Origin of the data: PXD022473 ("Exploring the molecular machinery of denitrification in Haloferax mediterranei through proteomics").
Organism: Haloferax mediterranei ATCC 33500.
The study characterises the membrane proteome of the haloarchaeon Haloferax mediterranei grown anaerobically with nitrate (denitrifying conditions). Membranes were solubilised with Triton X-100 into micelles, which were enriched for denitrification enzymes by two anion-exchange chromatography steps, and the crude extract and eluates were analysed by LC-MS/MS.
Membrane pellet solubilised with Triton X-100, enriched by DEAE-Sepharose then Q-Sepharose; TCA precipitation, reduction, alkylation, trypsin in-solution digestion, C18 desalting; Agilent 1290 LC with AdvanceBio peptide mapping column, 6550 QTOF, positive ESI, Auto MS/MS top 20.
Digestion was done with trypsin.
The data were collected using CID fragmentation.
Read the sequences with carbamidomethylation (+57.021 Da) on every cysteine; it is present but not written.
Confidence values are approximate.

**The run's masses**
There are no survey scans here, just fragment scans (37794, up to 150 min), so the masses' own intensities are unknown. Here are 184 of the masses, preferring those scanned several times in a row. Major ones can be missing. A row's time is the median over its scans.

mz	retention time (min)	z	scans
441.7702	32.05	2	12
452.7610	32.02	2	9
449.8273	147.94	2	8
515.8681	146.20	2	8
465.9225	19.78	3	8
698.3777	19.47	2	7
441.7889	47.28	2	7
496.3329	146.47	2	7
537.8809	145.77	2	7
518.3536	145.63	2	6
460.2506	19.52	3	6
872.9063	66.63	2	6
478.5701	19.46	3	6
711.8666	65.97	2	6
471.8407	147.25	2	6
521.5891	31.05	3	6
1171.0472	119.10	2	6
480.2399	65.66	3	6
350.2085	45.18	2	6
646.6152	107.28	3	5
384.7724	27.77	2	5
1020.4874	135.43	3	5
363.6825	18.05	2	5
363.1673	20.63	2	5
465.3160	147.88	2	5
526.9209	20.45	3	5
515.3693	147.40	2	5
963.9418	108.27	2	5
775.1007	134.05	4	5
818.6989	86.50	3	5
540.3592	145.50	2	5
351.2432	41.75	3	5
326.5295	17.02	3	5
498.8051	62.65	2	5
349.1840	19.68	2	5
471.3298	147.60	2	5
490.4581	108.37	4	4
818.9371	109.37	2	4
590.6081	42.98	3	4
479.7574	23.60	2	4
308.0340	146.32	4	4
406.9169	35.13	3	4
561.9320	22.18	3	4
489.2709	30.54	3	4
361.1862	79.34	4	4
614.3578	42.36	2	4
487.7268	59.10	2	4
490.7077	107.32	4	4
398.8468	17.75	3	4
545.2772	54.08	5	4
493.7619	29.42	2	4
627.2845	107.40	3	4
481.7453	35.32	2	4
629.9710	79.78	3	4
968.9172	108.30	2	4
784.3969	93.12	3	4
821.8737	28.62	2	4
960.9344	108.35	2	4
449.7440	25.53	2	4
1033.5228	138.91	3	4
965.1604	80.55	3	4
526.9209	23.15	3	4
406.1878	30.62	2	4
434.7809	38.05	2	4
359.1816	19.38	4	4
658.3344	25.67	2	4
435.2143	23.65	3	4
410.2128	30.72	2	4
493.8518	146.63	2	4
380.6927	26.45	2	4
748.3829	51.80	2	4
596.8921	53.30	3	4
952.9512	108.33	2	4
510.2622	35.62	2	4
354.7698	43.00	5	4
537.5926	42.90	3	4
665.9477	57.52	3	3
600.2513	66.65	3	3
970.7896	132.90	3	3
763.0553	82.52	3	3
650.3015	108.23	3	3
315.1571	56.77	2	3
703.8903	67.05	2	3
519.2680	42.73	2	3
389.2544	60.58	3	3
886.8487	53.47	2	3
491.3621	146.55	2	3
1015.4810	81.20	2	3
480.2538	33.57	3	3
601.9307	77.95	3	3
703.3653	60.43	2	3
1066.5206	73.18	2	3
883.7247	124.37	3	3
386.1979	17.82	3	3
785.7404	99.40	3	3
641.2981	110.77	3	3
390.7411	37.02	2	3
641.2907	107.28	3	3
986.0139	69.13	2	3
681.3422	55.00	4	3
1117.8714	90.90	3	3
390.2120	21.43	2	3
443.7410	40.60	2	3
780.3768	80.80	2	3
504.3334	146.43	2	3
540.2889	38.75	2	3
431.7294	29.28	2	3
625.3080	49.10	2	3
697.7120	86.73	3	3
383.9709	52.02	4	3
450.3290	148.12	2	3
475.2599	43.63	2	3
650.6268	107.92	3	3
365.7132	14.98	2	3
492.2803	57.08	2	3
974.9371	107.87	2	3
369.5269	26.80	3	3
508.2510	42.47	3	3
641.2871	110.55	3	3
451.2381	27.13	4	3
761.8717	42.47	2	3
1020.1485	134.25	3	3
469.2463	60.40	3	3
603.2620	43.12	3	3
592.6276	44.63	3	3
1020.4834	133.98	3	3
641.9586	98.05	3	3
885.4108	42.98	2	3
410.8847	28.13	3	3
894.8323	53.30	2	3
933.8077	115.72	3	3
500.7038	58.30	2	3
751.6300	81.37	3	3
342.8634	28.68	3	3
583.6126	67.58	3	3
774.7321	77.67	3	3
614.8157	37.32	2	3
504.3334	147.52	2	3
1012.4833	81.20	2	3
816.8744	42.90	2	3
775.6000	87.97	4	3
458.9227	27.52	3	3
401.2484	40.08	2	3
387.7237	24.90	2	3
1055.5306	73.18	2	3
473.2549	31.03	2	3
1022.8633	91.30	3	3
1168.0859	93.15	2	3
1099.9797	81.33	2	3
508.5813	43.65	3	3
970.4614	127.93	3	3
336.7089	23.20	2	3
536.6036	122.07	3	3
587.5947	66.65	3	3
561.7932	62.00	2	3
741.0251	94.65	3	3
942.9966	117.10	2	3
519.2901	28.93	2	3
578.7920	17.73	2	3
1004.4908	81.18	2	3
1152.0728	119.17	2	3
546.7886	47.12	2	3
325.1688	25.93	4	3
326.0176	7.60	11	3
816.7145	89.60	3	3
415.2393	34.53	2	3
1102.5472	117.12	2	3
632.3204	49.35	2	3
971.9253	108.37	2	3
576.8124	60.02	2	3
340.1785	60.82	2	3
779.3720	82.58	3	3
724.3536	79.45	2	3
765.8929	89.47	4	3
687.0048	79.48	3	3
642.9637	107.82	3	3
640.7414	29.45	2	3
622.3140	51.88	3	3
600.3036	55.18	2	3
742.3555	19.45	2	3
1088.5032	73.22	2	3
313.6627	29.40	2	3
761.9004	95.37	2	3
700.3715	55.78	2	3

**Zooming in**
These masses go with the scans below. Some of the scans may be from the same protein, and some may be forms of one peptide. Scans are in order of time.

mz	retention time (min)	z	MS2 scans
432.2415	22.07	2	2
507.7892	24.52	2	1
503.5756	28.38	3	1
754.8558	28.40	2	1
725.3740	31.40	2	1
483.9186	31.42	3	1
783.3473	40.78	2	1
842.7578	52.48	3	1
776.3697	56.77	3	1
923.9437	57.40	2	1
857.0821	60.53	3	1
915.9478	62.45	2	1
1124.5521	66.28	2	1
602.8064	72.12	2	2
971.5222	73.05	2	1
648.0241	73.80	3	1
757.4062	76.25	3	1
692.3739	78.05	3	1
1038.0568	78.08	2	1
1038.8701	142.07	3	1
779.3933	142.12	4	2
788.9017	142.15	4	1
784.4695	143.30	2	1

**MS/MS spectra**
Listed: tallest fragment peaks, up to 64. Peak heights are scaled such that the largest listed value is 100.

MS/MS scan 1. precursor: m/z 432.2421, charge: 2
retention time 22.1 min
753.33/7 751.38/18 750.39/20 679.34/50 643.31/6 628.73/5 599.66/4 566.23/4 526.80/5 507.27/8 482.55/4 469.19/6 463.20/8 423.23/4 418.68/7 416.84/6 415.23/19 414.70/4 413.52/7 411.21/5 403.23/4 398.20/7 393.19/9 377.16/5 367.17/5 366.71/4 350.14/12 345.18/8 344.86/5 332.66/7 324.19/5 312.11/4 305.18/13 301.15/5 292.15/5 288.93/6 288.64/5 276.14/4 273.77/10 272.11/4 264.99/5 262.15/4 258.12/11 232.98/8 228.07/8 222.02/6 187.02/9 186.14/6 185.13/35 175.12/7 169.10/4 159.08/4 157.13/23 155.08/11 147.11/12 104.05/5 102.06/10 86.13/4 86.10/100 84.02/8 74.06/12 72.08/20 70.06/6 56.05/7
Peak identities: {"147.11": "y1 +K", "305.18": "y3 +TG", "507.27": "y5 +AM", "679.34": "y7 +AT", "750.39": "y8 +A", "185.13": "b2 +IA", "367.17": "y8-NH3^2+", "157.13": "a2", "423.23": "precursor-H2O^2+", "159.08": "int(TG)", "74.06": "imm T", "86.10": "imm L/I", "104.05": "imm M"}
Top candidate: IAATAMTGK
Confidence: very likely, 90%

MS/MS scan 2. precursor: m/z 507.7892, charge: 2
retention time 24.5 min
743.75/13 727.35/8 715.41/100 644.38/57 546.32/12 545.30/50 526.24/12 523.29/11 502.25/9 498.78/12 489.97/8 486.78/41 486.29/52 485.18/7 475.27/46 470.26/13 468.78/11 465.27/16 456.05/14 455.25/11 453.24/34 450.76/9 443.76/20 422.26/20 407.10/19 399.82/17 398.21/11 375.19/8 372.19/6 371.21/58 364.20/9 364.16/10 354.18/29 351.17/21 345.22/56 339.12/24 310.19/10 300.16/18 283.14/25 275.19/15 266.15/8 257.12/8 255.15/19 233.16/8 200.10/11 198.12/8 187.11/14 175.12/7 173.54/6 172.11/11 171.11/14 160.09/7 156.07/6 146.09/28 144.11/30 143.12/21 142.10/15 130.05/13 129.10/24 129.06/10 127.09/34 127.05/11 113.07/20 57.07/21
Peak identities: {"175.12": "y1 +R", "345.22": "y3 +AV", "545.30": "y5 +AE", "644.38": "y6 +V", "715.41": "y7 +A", "443.76": "y8^2+ +K(carb)", "129.06": "b2 +AG", "300.16": "b3 +K(carb)", "371.21": "b4 +A", "470.26": "b5 +V", "283.14": "b3-NH3", "354.18": "b4-NH3", "453.24": "b5-NH3", "523.29": "b6-H2O", "498.78": "precursor-H2O^2+"}
Top candidate: AGK(carb)AVAEAVR
Confidence: likely, 65%
Other possibilities: (carb)-AGKAVAEAVR - long shot, 25%
These differ only in where the modification sits.

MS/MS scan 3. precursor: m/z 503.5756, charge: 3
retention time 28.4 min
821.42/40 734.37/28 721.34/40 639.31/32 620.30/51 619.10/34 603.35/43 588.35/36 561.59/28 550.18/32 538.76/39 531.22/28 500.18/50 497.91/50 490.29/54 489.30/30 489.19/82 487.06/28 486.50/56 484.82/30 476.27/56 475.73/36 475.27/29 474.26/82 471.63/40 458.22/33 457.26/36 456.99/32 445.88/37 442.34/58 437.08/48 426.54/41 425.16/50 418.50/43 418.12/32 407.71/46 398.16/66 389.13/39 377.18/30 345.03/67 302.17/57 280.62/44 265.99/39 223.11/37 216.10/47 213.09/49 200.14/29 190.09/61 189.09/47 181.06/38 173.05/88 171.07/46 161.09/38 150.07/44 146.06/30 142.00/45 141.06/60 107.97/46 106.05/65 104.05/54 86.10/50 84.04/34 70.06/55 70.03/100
Peak identities: {"489.30": "y5", "603.35": "y6 +N", "734.37": "y7 +M", "821.42": "y8 +S", "189.09": "b2 +TS", "489.19": "b5 +GQD", "161.09": "a2", "84.04": "imm Q-NH3", "86.10": "imm L/I", "104.05": "imm M"}
Top candidate: TSGQDAQSMNITAGK
Confidence: very likely, 90%

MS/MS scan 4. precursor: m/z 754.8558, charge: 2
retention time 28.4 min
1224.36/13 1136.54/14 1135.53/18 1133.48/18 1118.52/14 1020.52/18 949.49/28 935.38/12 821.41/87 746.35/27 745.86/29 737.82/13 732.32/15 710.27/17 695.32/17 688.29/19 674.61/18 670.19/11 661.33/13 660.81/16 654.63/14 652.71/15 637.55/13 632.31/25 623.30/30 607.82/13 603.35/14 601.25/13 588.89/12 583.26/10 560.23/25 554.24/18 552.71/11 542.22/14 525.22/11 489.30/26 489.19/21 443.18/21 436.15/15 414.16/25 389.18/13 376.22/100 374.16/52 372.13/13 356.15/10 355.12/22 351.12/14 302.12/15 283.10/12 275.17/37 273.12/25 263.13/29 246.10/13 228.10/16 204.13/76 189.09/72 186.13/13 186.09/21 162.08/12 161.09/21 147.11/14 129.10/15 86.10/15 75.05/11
Same neutral mass as scan 3, at another charge and at about the same time. The peaks in common include that scan's b2, b5, y5, y6 and y8.
Peak identities: {"147.11": "y1 +K", "204.13": "y2 +G", "275.17": "y3 +A", "376.22": "y4 +T", "489.30": "y5 +I", "603.35": "y6 +N", "821.41": "y8 +SM", "949.49": "y9 +Q", "1020.52": "y10 +A", "1135.53": "y11 +D", "632.31": "y12^2+ +Q", "660.81": "y13^2+ +G", "189.09": "b2 +TS", "374.16": "b4 +GQ", "489.19": "b5 +D", "560.23": "b6 +A", "688.29": "b7 +Q", "1133.48": "b11", "1118.52": "y11-NH3", "623.30": "y12-H2O^2+", "695.32": "y14-H2O^2+", "228.10": "b3-H2O", "356.15": "b4-H2O", "542.22": "b6-H2O", "161.09": "a2", "745.86": "precursor-H2O^2+", "746.35": "precursor-NH3^2+", "186.09": "int(GQ)", "273.12": "int(SGQ)", "86.10": "imm L/I"}
Top candidate: TSGQDAQSMNITAGK
Confidence: near certain, 99%

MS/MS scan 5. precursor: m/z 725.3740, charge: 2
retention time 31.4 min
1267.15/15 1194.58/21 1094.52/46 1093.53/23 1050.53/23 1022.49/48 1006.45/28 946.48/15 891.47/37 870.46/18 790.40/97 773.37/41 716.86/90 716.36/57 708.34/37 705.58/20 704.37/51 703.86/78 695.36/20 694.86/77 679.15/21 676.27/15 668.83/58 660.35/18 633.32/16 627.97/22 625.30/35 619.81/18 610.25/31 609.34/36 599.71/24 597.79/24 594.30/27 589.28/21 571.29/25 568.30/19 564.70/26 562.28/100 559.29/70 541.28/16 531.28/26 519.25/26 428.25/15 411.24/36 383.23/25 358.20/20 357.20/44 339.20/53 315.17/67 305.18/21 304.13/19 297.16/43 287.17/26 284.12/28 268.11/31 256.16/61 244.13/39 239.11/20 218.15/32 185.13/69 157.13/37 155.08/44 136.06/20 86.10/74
Peak identities: {"218.15": "y2 +AK", "305.18": "y3 +S", "562.28": "y6 +GAE", "790.40": "y8 +GK(carb)", "891.47": "y9 +T", "1022.49": "y10 +M", "1093.53": "y11 +A", "1194.58": "y12 +T", "597.79": "y12^2+", "633.32": "y13^2+ +A", "668.83": "y14^2+ +A", "185.13": "b2 +IA", "256.16": "b3 +A", "428.25": "b5 +TA", "559.29": "b6 +M", "660.35": "b7 +T", "287.17": "y3-H2O", "773.37": "y8-NH3", "589.28": "y12-NH3^2+", "339.20": "b4-H2O", "541.28": "b6-H2O", "870.46": "b9-H2O", "157.13": "a2", "716.36": "precursor-H2O^2+", "716.86": "precursor-NH3^2+", "244.13": "int(AAT)", "315.17": "int(AATA)", "86.10": "imm L/I"}
Top candidate: IAATAMTGK(carb)GAESAK
Confidence: likely, 75%
Other possibilities: another sequence or form - long shot, 25%

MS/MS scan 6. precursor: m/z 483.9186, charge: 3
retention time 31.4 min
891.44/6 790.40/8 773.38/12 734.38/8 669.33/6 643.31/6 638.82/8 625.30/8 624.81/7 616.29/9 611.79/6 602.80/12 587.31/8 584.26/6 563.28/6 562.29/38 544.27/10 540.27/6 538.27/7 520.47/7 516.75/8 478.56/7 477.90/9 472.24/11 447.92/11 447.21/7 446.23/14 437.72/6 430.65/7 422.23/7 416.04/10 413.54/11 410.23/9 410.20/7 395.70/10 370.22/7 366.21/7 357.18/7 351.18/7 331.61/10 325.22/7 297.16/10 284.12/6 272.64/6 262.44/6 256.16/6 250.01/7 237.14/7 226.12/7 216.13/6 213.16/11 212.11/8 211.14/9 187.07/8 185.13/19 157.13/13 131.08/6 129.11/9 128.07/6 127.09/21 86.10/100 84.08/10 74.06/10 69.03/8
Peak identities: none made
Top candidate: none found

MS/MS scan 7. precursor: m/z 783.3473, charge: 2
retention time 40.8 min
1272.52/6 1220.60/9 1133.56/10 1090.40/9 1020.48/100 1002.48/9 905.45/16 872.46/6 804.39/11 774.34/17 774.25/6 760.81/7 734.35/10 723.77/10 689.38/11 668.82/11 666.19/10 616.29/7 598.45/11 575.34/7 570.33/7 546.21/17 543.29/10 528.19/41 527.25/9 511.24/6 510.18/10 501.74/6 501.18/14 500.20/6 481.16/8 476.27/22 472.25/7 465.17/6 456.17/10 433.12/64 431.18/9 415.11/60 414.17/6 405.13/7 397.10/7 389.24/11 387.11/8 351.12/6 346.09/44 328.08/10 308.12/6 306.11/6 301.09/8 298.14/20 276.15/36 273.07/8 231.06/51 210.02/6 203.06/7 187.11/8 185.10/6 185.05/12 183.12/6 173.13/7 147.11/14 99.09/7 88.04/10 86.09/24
Peak identities: {"147.11": "y1 +K", "276.15": "y2 +E", "389.24": "y3 +I", "476.27": "y4 +S", "575.34": "y5 +V", "689.38": "y6 +N", "905.45": "y8 +TD", "1020.48": "y9 +D", "1133.56": "y10 +I", "1220.60": "y11 +S", "231.06": "b2 +DD", "346.09": "b3 +D", "433.12": "b4 +S", "546.21": "b5 +I", "1090.40": "b10", "1002.48": "y9-H2O", "501.74": "y9-H2O^2+", "328.08": "b3-H2O", "415.11": "b4-H2O", "528.19": "b5-H2O", "1272.52": "b12-H2O", "88.04": "a1", "203.06": "a2", "774.34": "precursor-H2O^2+", "187.11": "int(VS)", "431.18": "int(DDSI)", "86.09": "imm L/I"}
Top candidate: DDDSIDTDNVSIEK
Confidence: near certain, 99%

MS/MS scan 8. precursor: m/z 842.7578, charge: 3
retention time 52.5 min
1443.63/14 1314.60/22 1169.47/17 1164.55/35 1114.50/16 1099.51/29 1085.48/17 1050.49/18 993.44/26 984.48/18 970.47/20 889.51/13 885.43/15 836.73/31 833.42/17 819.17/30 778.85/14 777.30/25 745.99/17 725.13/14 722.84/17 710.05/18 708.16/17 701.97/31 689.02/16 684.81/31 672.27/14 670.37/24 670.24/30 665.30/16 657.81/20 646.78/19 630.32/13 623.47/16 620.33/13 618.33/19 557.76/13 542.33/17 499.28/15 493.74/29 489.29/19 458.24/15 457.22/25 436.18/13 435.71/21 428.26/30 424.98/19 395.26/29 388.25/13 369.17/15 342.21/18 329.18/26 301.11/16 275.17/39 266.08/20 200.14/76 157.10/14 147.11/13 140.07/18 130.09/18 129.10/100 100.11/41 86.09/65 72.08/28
Peak identities: {"147.11": "y1 +K", "275.17": "y2 +Q", "388.25": "y3 +L", "489.29": "y4 +T", "618.33": "y5 +E", "435.71": "y7^2+ +DH", "1114.50": "y9 +ED", "557.76": "y9^2+", "1314.60": "y11 +VT", "657.81": "y11^2+", "1443.63": "y12 +E", "993.44": "y17^2+", "1099.51": "y19^2+ +VL", "200.14": "b2 +AK", "329.18": "b3 +E", "428.26": "b4 +V", "670.37": "b6 +LE", "970.47": "b9 +DNA", "129.10": "y1-H2O", "836.73": "precursor-H2O^3+", "457.22": "int(VLED)", "72.08": "imm V", "86.09": "imm L/I"}
Top candidate: AKEVLEDNAIEVTEDDHETLQK
Confidence: very likely, 90%

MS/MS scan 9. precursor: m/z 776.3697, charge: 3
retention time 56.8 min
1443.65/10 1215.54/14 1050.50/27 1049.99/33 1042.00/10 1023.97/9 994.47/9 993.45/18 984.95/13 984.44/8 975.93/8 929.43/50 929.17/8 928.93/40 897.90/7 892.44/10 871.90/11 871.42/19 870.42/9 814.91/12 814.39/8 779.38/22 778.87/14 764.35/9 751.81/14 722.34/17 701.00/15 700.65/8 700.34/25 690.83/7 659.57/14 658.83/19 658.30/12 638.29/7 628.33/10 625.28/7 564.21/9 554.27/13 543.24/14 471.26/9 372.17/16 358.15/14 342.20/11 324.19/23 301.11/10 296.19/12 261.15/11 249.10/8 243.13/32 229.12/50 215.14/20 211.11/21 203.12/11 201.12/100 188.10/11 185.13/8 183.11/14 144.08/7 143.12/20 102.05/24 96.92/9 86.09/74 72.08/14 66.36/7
Peak identities: {"870.42": "y7", "1215.54": "y10 +TED", "1443.65": "y12 +EV", "722.34": "y12^2+", "778.87": "y13^2+ +I", "814.39": "y14^2+ +A", "871.42": "y15^2+ +N", "928.93": "y16^2+ +D", "993.45": "y17^2+ +E", "1049.99": "y18^2+ +L", "229.12": "b2 +EV", "342.20": "b3 +L", "984.44": "y17-H2O^2+", "984.95": "y17-NH3^2+", "211.11": "b2-H2O", "324.19": "b3-H2O", "102.05": "a1", "201.12": "a2", "185.13": "int(AI)", "215.14": "int(TL)", "243.13": "int(LE)", "301.11": "int(DNA)", "72.08": "imm V", "86.09": "imm L/I", "929.43": "y16^2+ iso1"}
Top candidate: EVLEDNAIEVTEDDHETLQK
Confidence: very likely, 90%

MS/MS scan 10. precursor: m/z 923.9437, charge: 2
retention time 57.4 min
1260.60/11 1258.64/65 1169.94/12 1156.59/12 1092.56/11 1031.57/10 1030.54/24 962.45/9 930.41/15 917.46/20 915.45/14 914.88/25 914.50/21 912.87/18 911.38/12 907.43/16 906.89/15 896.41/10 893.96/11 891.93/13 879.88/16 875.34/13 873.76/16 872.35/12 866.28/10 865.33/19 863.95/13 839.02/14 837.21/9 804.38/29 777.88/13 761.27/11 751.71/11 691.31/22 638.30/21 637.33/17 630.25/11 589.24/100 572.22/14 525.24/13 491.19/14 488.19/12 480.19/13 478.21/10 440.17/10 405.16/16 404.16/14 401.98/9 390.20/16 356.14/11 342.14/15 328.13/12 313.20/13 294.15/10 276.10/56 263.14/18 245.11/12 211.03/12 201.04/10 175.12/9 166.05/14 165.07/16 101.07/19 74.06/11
Peak identities: {"175.12": "y1 +R", "390.20": "y3 +SQ", "691.31": "y6 +GED", "804.38": "y7 +L", "917.46": "y8 +I", "1030.54": "y9 +I", "1258.64": "y11 +PM", "276.10": "b2 +M(ox)Q", "404.16": "b3 +Q", "589.24": "b5 +GQ", "930.41": "b8 +PMI", "1156.59": "b10 +IL", "777.88": "y14-NH3^2+", "572.22": "b5-NH3", "891.93": "precursor-CH4SO^2+", "101.07": "imm Q"}
Top candidate: M(ox)QQGQPMIILGEDSQR
Confidence: near certain, 99%

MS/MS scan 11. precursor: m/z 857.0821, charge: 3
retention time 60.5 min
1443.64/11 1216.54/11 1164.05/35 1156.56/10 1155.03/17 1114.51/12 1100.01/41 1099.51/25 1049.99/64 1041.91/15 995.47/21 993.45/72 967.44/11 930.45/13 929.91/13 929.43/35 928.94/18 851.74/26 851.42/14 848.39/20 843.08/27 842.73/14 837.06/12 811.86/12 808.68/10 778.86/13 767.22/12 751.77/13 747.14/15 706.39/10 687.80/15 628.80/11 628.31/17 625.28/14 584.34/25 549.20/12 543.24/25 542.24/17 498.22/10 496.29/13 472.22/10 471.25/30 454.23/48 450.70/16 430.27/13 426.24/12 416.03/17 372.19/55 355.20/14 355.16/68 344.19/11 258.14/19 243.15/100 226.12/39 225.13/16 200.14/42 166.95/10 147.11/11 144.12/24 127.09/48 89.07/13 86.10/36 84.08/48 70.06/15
Peak identities: {"147.11": "y1 +K", "1114.51": "y9", "1443.64": "y12 +EVT", "778.86": "y13^2+ +I", "928.94": "y16^2+ +DNA", "993.45": "y17^2+ +E", "1049.99": "y18^2+ +L", "1099.51": "y19^2+ +V", "1164.05": "y20^2+ +E", "243.15": "b2 +AK(carb)", "372.19": "b3 +E", "471.25": "b4 +V", "584.34": "b5 +L", "628.31": "b11^2+", "258.14": "y2-NH3", "967.44": "y8-H2O", "1155.03": "y20-H2O^2+", "225.13": "b2-H2O", "226.12": "b2-NH3", "355.16": "b3-NH3", "454.23": "b4-NH3", "995.47": "b9-H2O", "344.19": "a3", "851.42": "precursor-NH3^3+", "84.08": "imm K-NH3", "86.10": "imm L/I", "1100.01": "y19^2+ iso1"}
Top candidate: AK(carb)EVLEDNAIEVTEDDHETLQK
Confidence: toss-up, 40%
Other possibilities: another sequence or form - toss-up, 60%

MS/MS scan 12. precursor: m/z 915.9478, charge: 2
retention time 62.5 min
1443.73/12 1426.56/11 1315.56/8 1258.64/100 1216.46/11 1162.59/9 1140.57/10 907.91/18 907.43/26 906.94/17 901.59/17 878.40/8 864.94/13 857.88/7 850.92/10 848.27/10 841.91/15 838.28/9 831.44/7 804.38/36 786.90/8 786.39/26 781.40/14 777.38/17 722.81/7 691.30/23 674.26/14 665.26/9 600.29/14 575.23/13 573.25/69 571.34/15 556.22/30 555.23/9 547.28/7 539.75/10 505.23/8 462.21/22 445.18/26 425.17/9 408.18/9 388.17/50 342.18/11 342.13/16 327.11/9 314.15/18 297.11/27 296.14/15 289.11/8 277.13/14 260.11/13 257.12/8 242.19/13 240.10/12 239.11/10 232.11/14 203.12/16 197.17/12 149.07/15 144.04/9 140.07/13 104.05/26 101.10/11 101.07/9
Against scan 10, this peptide measures about 15.99 Da lighter. The peaks in common include scan 10's y6, y7 and y11. Moved by the same mass: that scan's b2 to 260.11, b3 to 388.17, b5 to 573.25, b10 to 1140.57.
Peak identities: {"505.23": "y4", "691.30": "y6 +GE", "804.38": "y7 +L", "1258.64": "y11", "1443.73": "y13 +GQ", "786.39": "y14^2+ +Q", "260.11": "b2 +MQ", "388.17": "b3 +Q", "445.18": "b4 +G", "573.25": "b5 +Q", "1140.57": "b10", "674.26": "y6-NH3", "777.38": "y14-H2O^2+", "841.91": "y15-NH3^2+", "555.23": "b5-H2O", "556.22": "b5-NH3", "232.11": "a2", "906.94": "precursor-H2O^2+", "907.43": "precursor-NH3^2+", "257.12": "int(QQ)", "314.15": "int(QQG)", "101.07": "imm Q", "104.05": "imm M"}
Top candidate: MQQGQPMIILGEDSQR
Confidence: very likely, 90%

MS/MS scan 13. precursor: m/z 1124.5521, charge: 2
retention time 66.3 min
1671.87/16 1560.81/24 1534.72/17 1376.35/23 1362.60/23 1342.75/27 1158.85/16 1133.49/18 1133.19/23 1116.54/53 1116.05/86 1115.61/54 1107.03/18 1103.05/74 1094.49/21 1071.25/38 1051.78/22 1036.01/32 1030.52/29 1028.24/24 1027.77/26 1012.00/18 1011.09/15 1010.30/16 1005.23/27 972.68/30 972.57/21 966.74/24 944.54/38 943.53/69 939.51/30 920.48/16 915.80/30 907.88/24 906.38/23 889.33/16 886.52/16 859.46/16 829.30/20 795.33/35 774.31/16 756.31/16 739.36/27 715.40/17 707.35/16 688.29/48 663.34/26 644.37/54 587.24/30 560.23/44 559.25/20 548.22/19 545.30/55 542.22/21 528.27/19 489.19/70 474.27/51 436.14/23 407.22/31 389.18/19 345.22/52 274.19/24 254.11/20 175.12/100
Against scan 3, the neutral mass is about 739.38 Da heavier. Shared peaks include scan 3's b5. Shifted by that mass: scan 3's y6 to 1342.75 (y13 here), y8 to 1560.81 (y15 here).
Peak identities: {"175.12": "y1 +R", "274.19": "y2 +V", "345.22": "y3 +A", "474.27": "y4 +E", "545.30": "y5 +A", "644.37": "y6 +V", "715.40": "y7 +A", "886.52": "y8 +K(carb)", "943.53": "y9 +G", "1115.61": "y11 +TA", "1342.75": "y13 +NI", "1560.81": "y15 +SM", "1030.52": "y20^2+", "489.19": "b5", "560.23": "b6 +A", "688.29": "b7 +Q", "906.38": "b9 +SM", "1133.49": "b11 +NI", "1362.60": "b14 +TAG", "528.27": "y5-NH3", "1671.87": "y16-NH3", "542.22": "b6-H2O", "889.33": "b9-NH3", "1116.05": "precursor-NH3^2+"}
Top candidate: TSGQDAQSMNITAGK(carb)AVAEAVR
Confidence: very likely, 90%

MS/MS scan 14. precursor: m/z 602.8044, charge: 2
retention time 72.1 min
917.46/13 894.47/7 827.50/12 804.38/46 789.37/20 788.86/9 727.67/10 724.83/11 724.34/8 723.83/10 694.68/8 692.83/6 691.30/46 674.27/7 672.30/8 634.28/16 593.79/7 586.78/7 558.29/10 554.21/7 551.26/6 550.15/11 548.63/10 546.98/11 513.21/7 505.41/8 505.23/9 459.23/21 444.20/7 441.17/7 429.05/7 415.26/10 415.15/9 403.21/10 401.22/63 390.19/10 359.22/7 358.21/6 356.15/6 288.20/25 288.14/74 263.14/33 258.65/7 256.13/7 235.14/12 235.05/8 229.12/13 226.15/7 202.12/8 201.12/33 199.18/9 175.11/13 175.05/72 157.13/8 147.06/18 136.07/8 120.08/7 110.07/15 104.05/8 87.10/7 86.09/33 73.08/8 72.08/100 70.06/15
Compared with scan 12, the neutral mass is about 626.29 Da lighter. Recurring here: scan 12's y4, y6 and y7.
Peak identities: {"505.23": "y4", "634.28": "y5 +E", "691.30": "y6 +G", "804.38": "y7 +L", "917.46": "y8 +I", "459.23": "y8^2+", "175.05": "b1 +(carb)-M", "288.14": "b2 +I", "401.22": "b3 +I", "674.27": "y6-NH3", "147.06": "a1", "593.79": "precursor-H2O^2+", "86.09": "imm L/I", "104.05": "imm M", "87.10": "imm L/I iso1"}
Top candidate: (carb)-MIILGEDSQR
Confidence: very likely, 90%

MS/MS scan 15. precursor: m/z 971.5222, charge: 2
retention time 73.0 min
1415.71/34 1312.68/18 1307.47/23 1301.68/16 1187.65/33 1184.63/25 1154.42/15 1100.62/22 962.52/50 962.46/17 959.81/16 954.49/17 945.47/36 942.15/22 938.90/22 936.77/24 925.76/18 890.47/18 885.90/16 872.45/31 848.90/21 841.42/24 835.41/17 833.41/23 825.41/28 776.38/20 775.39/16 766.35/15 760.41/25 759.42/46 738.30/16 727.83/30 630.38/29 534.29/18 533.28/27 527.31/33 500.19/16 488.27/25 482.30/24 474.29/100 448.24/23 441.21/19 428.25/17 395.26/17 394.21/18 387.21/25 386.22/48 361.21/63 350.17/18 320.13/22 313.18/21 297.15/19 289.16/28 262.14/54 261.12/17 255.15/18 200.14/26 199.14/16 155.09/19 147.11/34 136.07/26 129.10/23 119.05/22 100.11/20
Peak identities: {"147.11": "y1 +K", "262.14": "y2 +D", "361.21": "y3 +V", "474.29": "y4 +I", "630.38": "y6 +GV", "759.42": "y7 +E", "1100.62": "y10 +ELV", "1187.65": "y11 +S", "1301.68": "y12 +N", "872.45": "y17^2+", "199.14": "b2 +VV", "313.18": "b4 +GG", "527.31": "b6 +TI", "1312.68": "b13", "129.10": "y1-H2O", "825.41": "b9-NH3", "962.52": "precursor-H2O^2+"}
Top candidate: VVGGTINNSELVEGVIVDK
Confidence: very likely, 90%

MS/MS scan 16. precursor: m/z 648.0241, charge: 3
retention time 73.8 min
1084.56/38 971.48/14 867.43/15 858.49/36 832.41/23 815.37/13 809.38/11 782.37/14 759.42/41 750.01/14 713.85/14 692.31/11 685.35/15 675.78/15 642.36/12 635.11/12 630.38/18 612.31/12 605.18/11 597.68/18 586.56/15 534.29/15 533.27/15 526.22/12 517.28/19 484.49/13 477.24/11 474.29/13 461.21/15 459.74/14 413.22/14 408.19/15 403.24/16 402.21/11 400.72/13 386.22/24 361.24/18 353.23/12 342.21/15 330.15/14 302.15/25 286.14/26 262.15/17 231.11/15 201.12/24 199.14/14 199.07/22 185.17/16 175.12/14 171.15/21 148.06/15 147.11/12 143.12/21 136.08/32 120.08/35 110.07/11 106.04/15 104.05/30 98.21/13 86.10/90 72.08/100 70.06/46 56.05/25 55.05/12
The same neutral mass as scan 15, in a different charge state. Recurring here: scan 15's b2, y1, y4, y6 and y7.
Peak identities: {"147.11": "y1 +K", "474.29": "y4 +IVD", "630.38": "y6 +GV", "759.42": "y7 +E", "858.49": "y8 +V", "199.14": "b2 +VV", "971.48": "b10", "1084.56": "b11 +L", "171.15": "a2", "72.08": "imm V", "86.10": "imm L/I"}
Top candidate: VVGGTINNSELVEGVIVDK
Confidence: very likely, 90%

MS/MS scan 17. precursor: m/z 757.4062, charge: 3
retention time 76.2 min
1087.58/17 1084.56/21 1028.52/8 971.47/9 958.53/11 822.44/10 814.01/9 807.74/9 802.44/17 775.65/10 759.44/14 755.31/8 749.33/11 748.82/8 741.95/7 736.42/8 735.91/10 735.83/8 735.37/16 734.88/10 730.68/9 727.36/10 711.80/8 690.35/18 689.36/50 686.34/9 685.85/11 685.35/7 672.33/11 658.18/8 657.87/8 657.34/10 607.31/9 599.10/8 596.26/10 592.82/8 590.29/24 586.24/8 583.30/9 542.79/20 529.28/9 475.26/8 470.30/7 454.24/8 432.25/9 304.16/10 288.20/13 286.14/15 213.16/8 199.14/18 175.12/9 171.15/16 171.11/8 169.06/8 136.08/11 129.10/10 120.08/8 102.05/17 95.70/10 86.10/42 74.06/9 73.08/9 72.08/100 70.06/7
Against scan 16, the neutral mass is about 328.15 Da heavier. The peaks in common include that scan's b2, b10 and b11. Shifted by that mass: scan 16's y1 to 475.26 (y3 here), y4 to 802.44 (y6 here), y6 to 958.53 (y8 here), y7 to 1087.58 (y9 here).
Peak identities: {"175.12": "y1 +R", "304.16": "y2 +E", "475.26": "y3 +K(carb)", "590.29": "y4 +D", "689.36": "y5 +V", "802.44": "y6 +I", "958.53": "y8 +GV", "1087.58": "y9 +E", "199.14": "b2 +VV", "971.47": "b10", "1084.56": "b11 +L", "672.33": "y5-NH3", "171.15": "a2", "213.16": "int(LV)", "286.14": "int(VEG)", "72.08": "imm V", "86.10": "imm L/I", "102.05": "imm E"}
Top candidate: VVGGTINNSELVEGVIVDK(carb)ER
Confidence: very likely, 90%

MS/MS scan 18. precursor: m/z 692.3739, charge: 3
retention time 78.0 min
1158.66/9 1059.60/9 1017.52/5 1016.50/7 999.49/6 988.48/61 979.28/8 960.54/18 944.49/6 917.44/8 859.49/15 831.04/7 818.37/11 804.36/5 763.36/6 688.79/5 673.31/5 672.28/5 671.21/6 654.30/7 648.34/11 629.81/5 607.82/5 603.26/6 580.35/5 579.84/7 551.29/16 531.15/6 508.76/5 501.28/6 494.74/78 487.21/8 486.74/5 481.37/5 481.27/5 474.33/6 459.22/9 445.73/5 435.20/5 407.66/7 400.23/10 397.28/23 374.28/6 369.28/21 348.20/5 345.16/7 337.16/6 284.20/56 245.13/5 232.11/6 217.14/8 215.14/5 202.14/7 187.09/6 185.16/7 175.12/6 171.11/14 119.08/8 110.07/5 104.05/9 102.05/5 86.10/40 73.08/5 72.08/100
Peak identities: {"474.33": "y4", "859.49": "y8", "960.54": "y9 +T", "1059.60": "y10 +V", "1158.66": "y11 +V", "579.84": "y11^2+", "245.13": "b2 +ML", "459.22": "b4 +VD", "818.37": "b8", "917.44": "b9 +V", "1016.50": "b10 +V", "999.49": "b10-NH3", "217.14": "a2", "72.08": "imm V", "86.10": "imm L/I", "104.05": "imm M", "73.08": "imm V iso1"}
Top candidate: MLVDSSGQVVVTNDGVTILK
Confidence: very likely, 90%
Probable second peptide in the scan: LGLLPQDFTPAGR (2+), giving b2 171.11, y1 175.12, b3 284.20, b4 397.28, y4 400.23, y5 501.28, y6 648.34, y9 988.48

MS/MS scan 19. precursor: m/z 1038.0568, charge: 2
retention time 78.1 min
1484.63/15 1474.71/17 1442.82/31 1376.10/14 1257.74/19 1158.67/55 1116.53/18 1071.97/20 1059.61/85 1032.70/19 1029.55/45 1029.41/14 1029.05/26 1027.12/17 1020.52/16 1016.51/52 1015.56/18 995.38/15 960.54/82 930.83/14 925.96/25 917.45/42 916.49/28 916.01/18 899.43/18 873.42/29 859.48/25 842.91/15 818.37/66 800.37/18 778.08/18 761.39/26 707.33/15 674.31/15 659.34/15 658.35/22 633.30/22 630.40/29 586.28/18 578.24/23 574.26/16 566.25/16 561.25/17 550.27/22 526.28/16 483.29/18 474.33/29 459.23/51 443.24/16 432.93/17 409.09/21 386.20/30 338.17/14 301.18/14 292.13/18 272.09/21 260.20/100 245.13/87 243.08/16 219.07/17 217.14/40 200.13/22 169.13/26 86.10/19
The same neutral mass as scan 18, at another charge and at about the same time. Shared peaks include scan 18's b8, b9, b10, y4, y8, y9, y10 and y11.
Peak identities: {"260.20": "y2 +LK", "474.33": "y4 +TI", "859.48": "y8", "960.54": "y9 +T", "1059.61": "y10 +V", "1158.67": "y11 +V", "1257.74": "y12 +V", "1442.82": "y14 +GQ", "916.01": "y18^2+", "245.13": "b2 +ML", "459.23": "b4 +VD", "633.30": "b6 +SS", "818.37": "b8 +GQ", "917.45": "b9 +V", "1016.51": "b10 +V", "800.37": "b8-H2O", "899.43": "b9-H2O", "217.14": "a2", "1029.05": "precursor-H2O^2+", "1029.55": "precursor-NH3^2+", "86.10": "imm L/I"}
Top candidate: MLVDSSGQVVVTNDGVTILK
Confidence: near certain, 99%

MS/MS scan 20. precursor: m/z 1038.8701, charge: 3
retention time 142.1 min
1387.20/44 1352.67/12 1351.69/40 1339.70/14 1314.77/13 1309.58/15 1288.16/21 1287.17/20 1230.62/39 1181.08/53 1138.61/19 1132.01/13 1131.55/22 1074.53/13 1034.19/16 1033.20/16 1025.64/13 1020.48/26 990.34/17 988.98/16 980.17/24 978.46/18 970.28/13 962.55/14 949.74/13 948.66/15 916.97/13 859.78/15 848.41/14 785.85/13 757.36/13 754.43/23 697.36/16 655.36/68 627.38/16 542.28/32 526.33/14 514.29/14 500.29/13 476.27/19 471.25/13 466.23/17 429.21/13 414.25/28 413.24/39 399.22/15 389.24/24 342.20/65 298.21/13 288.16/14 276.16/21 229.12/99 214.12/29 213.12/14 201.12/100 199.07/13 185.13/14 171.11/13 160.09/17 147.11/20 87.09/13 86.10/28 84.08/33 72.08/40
Relative to scan 7, the neutral mass is about 1548.91 Da heavier. The peaks in common include scan 7's y1, y2, y3, y4 and y9.
Peak identities: {"147.11": "y1 +K", "276.16": "y2 +E", "389.24": "y3 +I", "476.27": "y4 +S", "1020.48": "y9", "988.98": "y18^2+", "1131.55": "y21^2+ +DAV", "1181.08": "y22^2+ +V", "1230.62": "y23^2+ +V", "1287.17": "y24^2+ +L", "1351.69": "y25^2+ +E", "1387.20": "y26^2+ +A", "229.12": "b2 +DL", "342.20": "b3 +L", "413.24": "b4 +A", "542.28": "b5 +E", "655.36": "b6 +L", "754.43": "b7 +V", "201.12": "a2", "514.29": "a5", "1033.20": "precursor-NH3^3+", "185.13": "int(LA)", "214.12": "int(NV)", "298.21": "int(LLA)", "399.22": "int(DAVL)", "72.08": "imm V", "84.08": "imm K-NH3", "86.10": "imm L/I"}
Top candidate: DLLAELVVDAVLAVKDDDSIDTDNVSIEK
Confidence: very likely, 90%

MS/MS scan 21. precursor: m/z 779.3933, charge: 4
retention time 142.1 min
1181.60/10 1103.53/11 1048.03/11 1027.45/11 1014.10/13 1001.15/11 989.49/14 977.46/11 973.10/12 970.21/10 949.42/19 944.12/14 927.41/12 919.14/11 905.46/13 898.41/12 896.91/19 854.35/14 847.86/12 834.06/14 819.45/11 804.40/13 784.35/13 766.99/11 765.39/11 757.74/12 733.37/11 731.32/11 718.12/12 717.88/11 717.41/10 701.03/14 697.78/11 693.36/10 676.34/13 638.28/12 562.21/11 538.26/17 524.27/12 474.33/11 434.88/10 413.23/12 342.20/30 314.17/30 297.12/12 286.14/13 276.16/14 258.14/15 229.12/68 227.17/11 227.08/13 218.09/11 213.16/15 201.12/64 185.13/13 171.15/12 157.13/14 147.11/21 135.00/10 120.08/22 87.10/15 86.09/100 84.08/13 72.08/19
The same neutral mass as scan 20, in a different charge state and at about the same time. Shared peaks include that scan's b2, b3, b4, y1 and y2.
Peak identities: {"147.11": "y1 +K", "276.16": "y2 +E", "804.40": "y7", "905.46": "y8 +T", "896.91": "y16^2+", "229.12": "b2 +DL", "342.20": "b3 +L", "413.23": "b4 +A", "258.14": "y2-H2O", "524.27": "b5-H2O", "201.12": "a2", "286.14": "int(VDA)", "72.08": "imm V", "84.08": "imm K-NH3", "86.09": "imm L/I", "87.10": "imm L/I iso1"}
Top candidate: DLLAELVVDAVLAVKDDDSIDTDNVSIEK
Confidence: very likely, 90%

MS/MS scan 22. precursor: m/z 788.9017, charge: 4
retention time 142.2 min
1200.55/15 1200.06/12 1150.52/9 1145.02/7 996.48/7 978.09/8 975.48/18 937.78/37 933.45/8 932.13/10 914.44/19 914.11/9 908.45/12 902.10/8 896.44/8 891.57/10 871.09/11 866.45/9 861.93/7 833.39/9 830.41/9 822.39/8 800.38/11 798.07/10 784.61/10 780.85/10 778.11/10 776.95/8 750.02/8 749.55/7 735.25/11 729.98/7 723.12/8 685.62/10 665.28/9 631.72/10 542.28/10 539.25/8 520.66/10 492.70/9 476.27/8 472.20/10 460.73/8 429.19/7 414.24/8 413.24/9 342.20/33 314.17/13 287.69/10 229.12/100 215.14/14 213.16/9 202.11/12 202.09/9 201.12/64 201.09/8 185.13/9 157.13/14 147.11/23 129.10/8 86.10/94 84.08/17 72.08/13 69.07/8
Peak identities: {"147.11": "y1 +K", "476.27": "y4 +SIE", "1150.52": "y21^2+", "1200.06": "y22^2+ +V", "800.38": "y22^3+", "833.39": "y23^3+ +V", "871.09": "y24^3+ +L", "914.11": "y25^3+ +E", "937.78": "y26^3+ +A", "975.48": "y27^3+ +L", "229.12": "b2 +DL", "342.20": "b3 +L", "413.24": "b4 +A", "542.28": "b5 +E", "201.12": "a2", "157.13": "int(LA-CO)", "185.13": "int(LA)", "201.09": "int(AE)", "314.17": "int(LAE)", "72.08": "imm V", "84.08": "imm K-NH3", "86.10": "imm L/I", "914.44": "y25^3+ iso1"}
Top candidate: DLLAELVVDAVLAVKDDDSIDTDNVSIEK with a calcium ion in place of two protons (+37.947 Da) (unlocalised)
Confidence: toss-up, 40%
Other possibilities: another sequence or form - toss-up, 60%

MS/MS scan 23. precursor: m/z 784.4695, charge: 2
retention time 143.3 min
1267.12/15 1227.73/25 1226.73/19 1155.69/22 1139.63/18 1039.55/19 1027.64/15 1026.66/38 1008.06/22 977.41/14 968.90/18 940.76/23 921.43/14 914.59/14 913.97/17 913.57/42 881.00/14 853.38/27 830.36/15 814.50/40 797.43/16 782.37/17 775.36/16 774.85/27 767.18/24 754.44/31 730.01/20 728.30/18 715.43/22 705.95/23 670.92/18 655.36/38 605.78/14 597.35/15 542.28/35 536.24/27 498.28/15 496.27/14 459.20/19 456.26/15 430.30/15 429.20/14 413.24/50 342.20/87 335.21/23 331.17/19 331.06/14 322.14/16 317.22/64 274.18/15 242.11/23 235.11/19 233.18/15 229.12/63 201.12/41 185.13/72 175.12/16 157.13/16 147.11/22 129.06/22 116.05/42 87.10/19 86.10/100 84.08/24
Compared with scan 21, this peptide measures about 1546.62 Da lighter. Shared peaks include scan 21's b2, b3, b4 and y1.
Peak identities: {"147.11": "y1 +K", "317.22": "y3 +AV", "430.30": "y4 +L", "715.43": "y7 +DAV", "814.50": "y8 +V", "913.57": "y9 +V", "1026.66": "y10 +L", "1155.69": "y11 +E", "1226.73": "y12 +A", "229.12": "b2 +DL", "342.20": "b3 +L", "413.24": "b4 +A", "542.28": "b5 +E", "655.36": "b6 +L", "754.44": "b7 +V", "1039.55": "b10 +VDA", "157.13": "int(LA-CO)", "185.13": "int(LA)", "86.10": "imm L/I", "87.10": "imm L/I iso1", "1227.73": "y12 iso1"}
Top candidate: DLLAELVVDAVLAVK
Confidence: near certain, 99%

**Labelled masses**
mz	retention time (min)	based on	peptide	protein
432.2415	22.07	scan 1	IAATAMTGK	thsA
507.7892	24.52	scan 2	AGK(carb)AVAEAVR (site uncertain)	thsA
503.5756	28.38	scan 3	TSGQDAQSMNITAGK	thsA
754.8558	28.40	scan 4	TSGQDAQSMNITAGK	thsA
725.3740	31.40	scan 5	IAATAMTGK(carb)GAESAK (uncertain)	thsA, if the peptide is right
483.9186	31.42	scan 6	unknown	-
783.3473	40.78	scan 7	DDDSIDTDNVSIEK	thsA
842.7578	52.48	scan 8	AKEVLEDNAIEVTEDDHETLQK	thsA
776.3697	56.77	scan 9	EVLEDNAIEVTEDDHETLQK	thsA
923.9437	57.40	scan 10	M(ox)QQGQPMIILGEDSQR	thsA
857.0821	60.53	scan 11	AK(carb)EVLEDNAIEVTEDDHETLQK (only a guess)	thsA, if the peptide is right
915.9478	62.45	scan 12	MQQGQPMIILGEDSQR	thsA
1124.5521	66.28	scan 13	TSGQDAQSMNITAGK(carb)AVAEAVR	thsA
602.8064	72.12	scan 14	(carb)-MIILGEDSQR	thsA
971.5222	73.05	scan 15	VVGGTINNSELVEGVIVDK	thsA
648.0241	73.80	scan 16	VVGGTINNSELVEGVIVDK	thsA
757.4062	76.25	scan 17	VVGGTINNSELVEGVIVDK(carb)ER	thsA
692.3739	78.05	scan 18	MLVDSSGQVVVTNDGVTILK	thsA
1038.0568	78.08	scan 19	MLVDSSGQVVVTNDGVTILK	thsA
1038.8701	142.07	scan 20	DLLAELVVDAVLAVKDDDSIDTDNVSIEK	thsA
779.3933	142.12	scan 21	DLLAELVVDAVLAVKDDDSIDTDNVSIEK	thsA
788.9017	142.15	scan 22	DLLAELVVDAVLAVKDDDSIDTDNVSIEK plus a calcium ion in place of two protons (+37.947 Da), site not determined (only a guess)	thsA, if the peptide is right
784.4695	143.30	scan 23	DLLAELVVDAVLAVK	thsA

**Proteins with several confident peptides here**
- Scans 1, 2, 3, 4, 7, 8, 9, 10, 12, 13, 14, 15, 16, 17, 18, 19, 20, 21 and 23: 14 peptides of Thermosome, alpha subunit (thsA, I3R0X3). These scans cover residues 5-42, 53-72, 137-167 and 174-223 of its 560 residues. Scans 5, 11 and 22 may belong here too.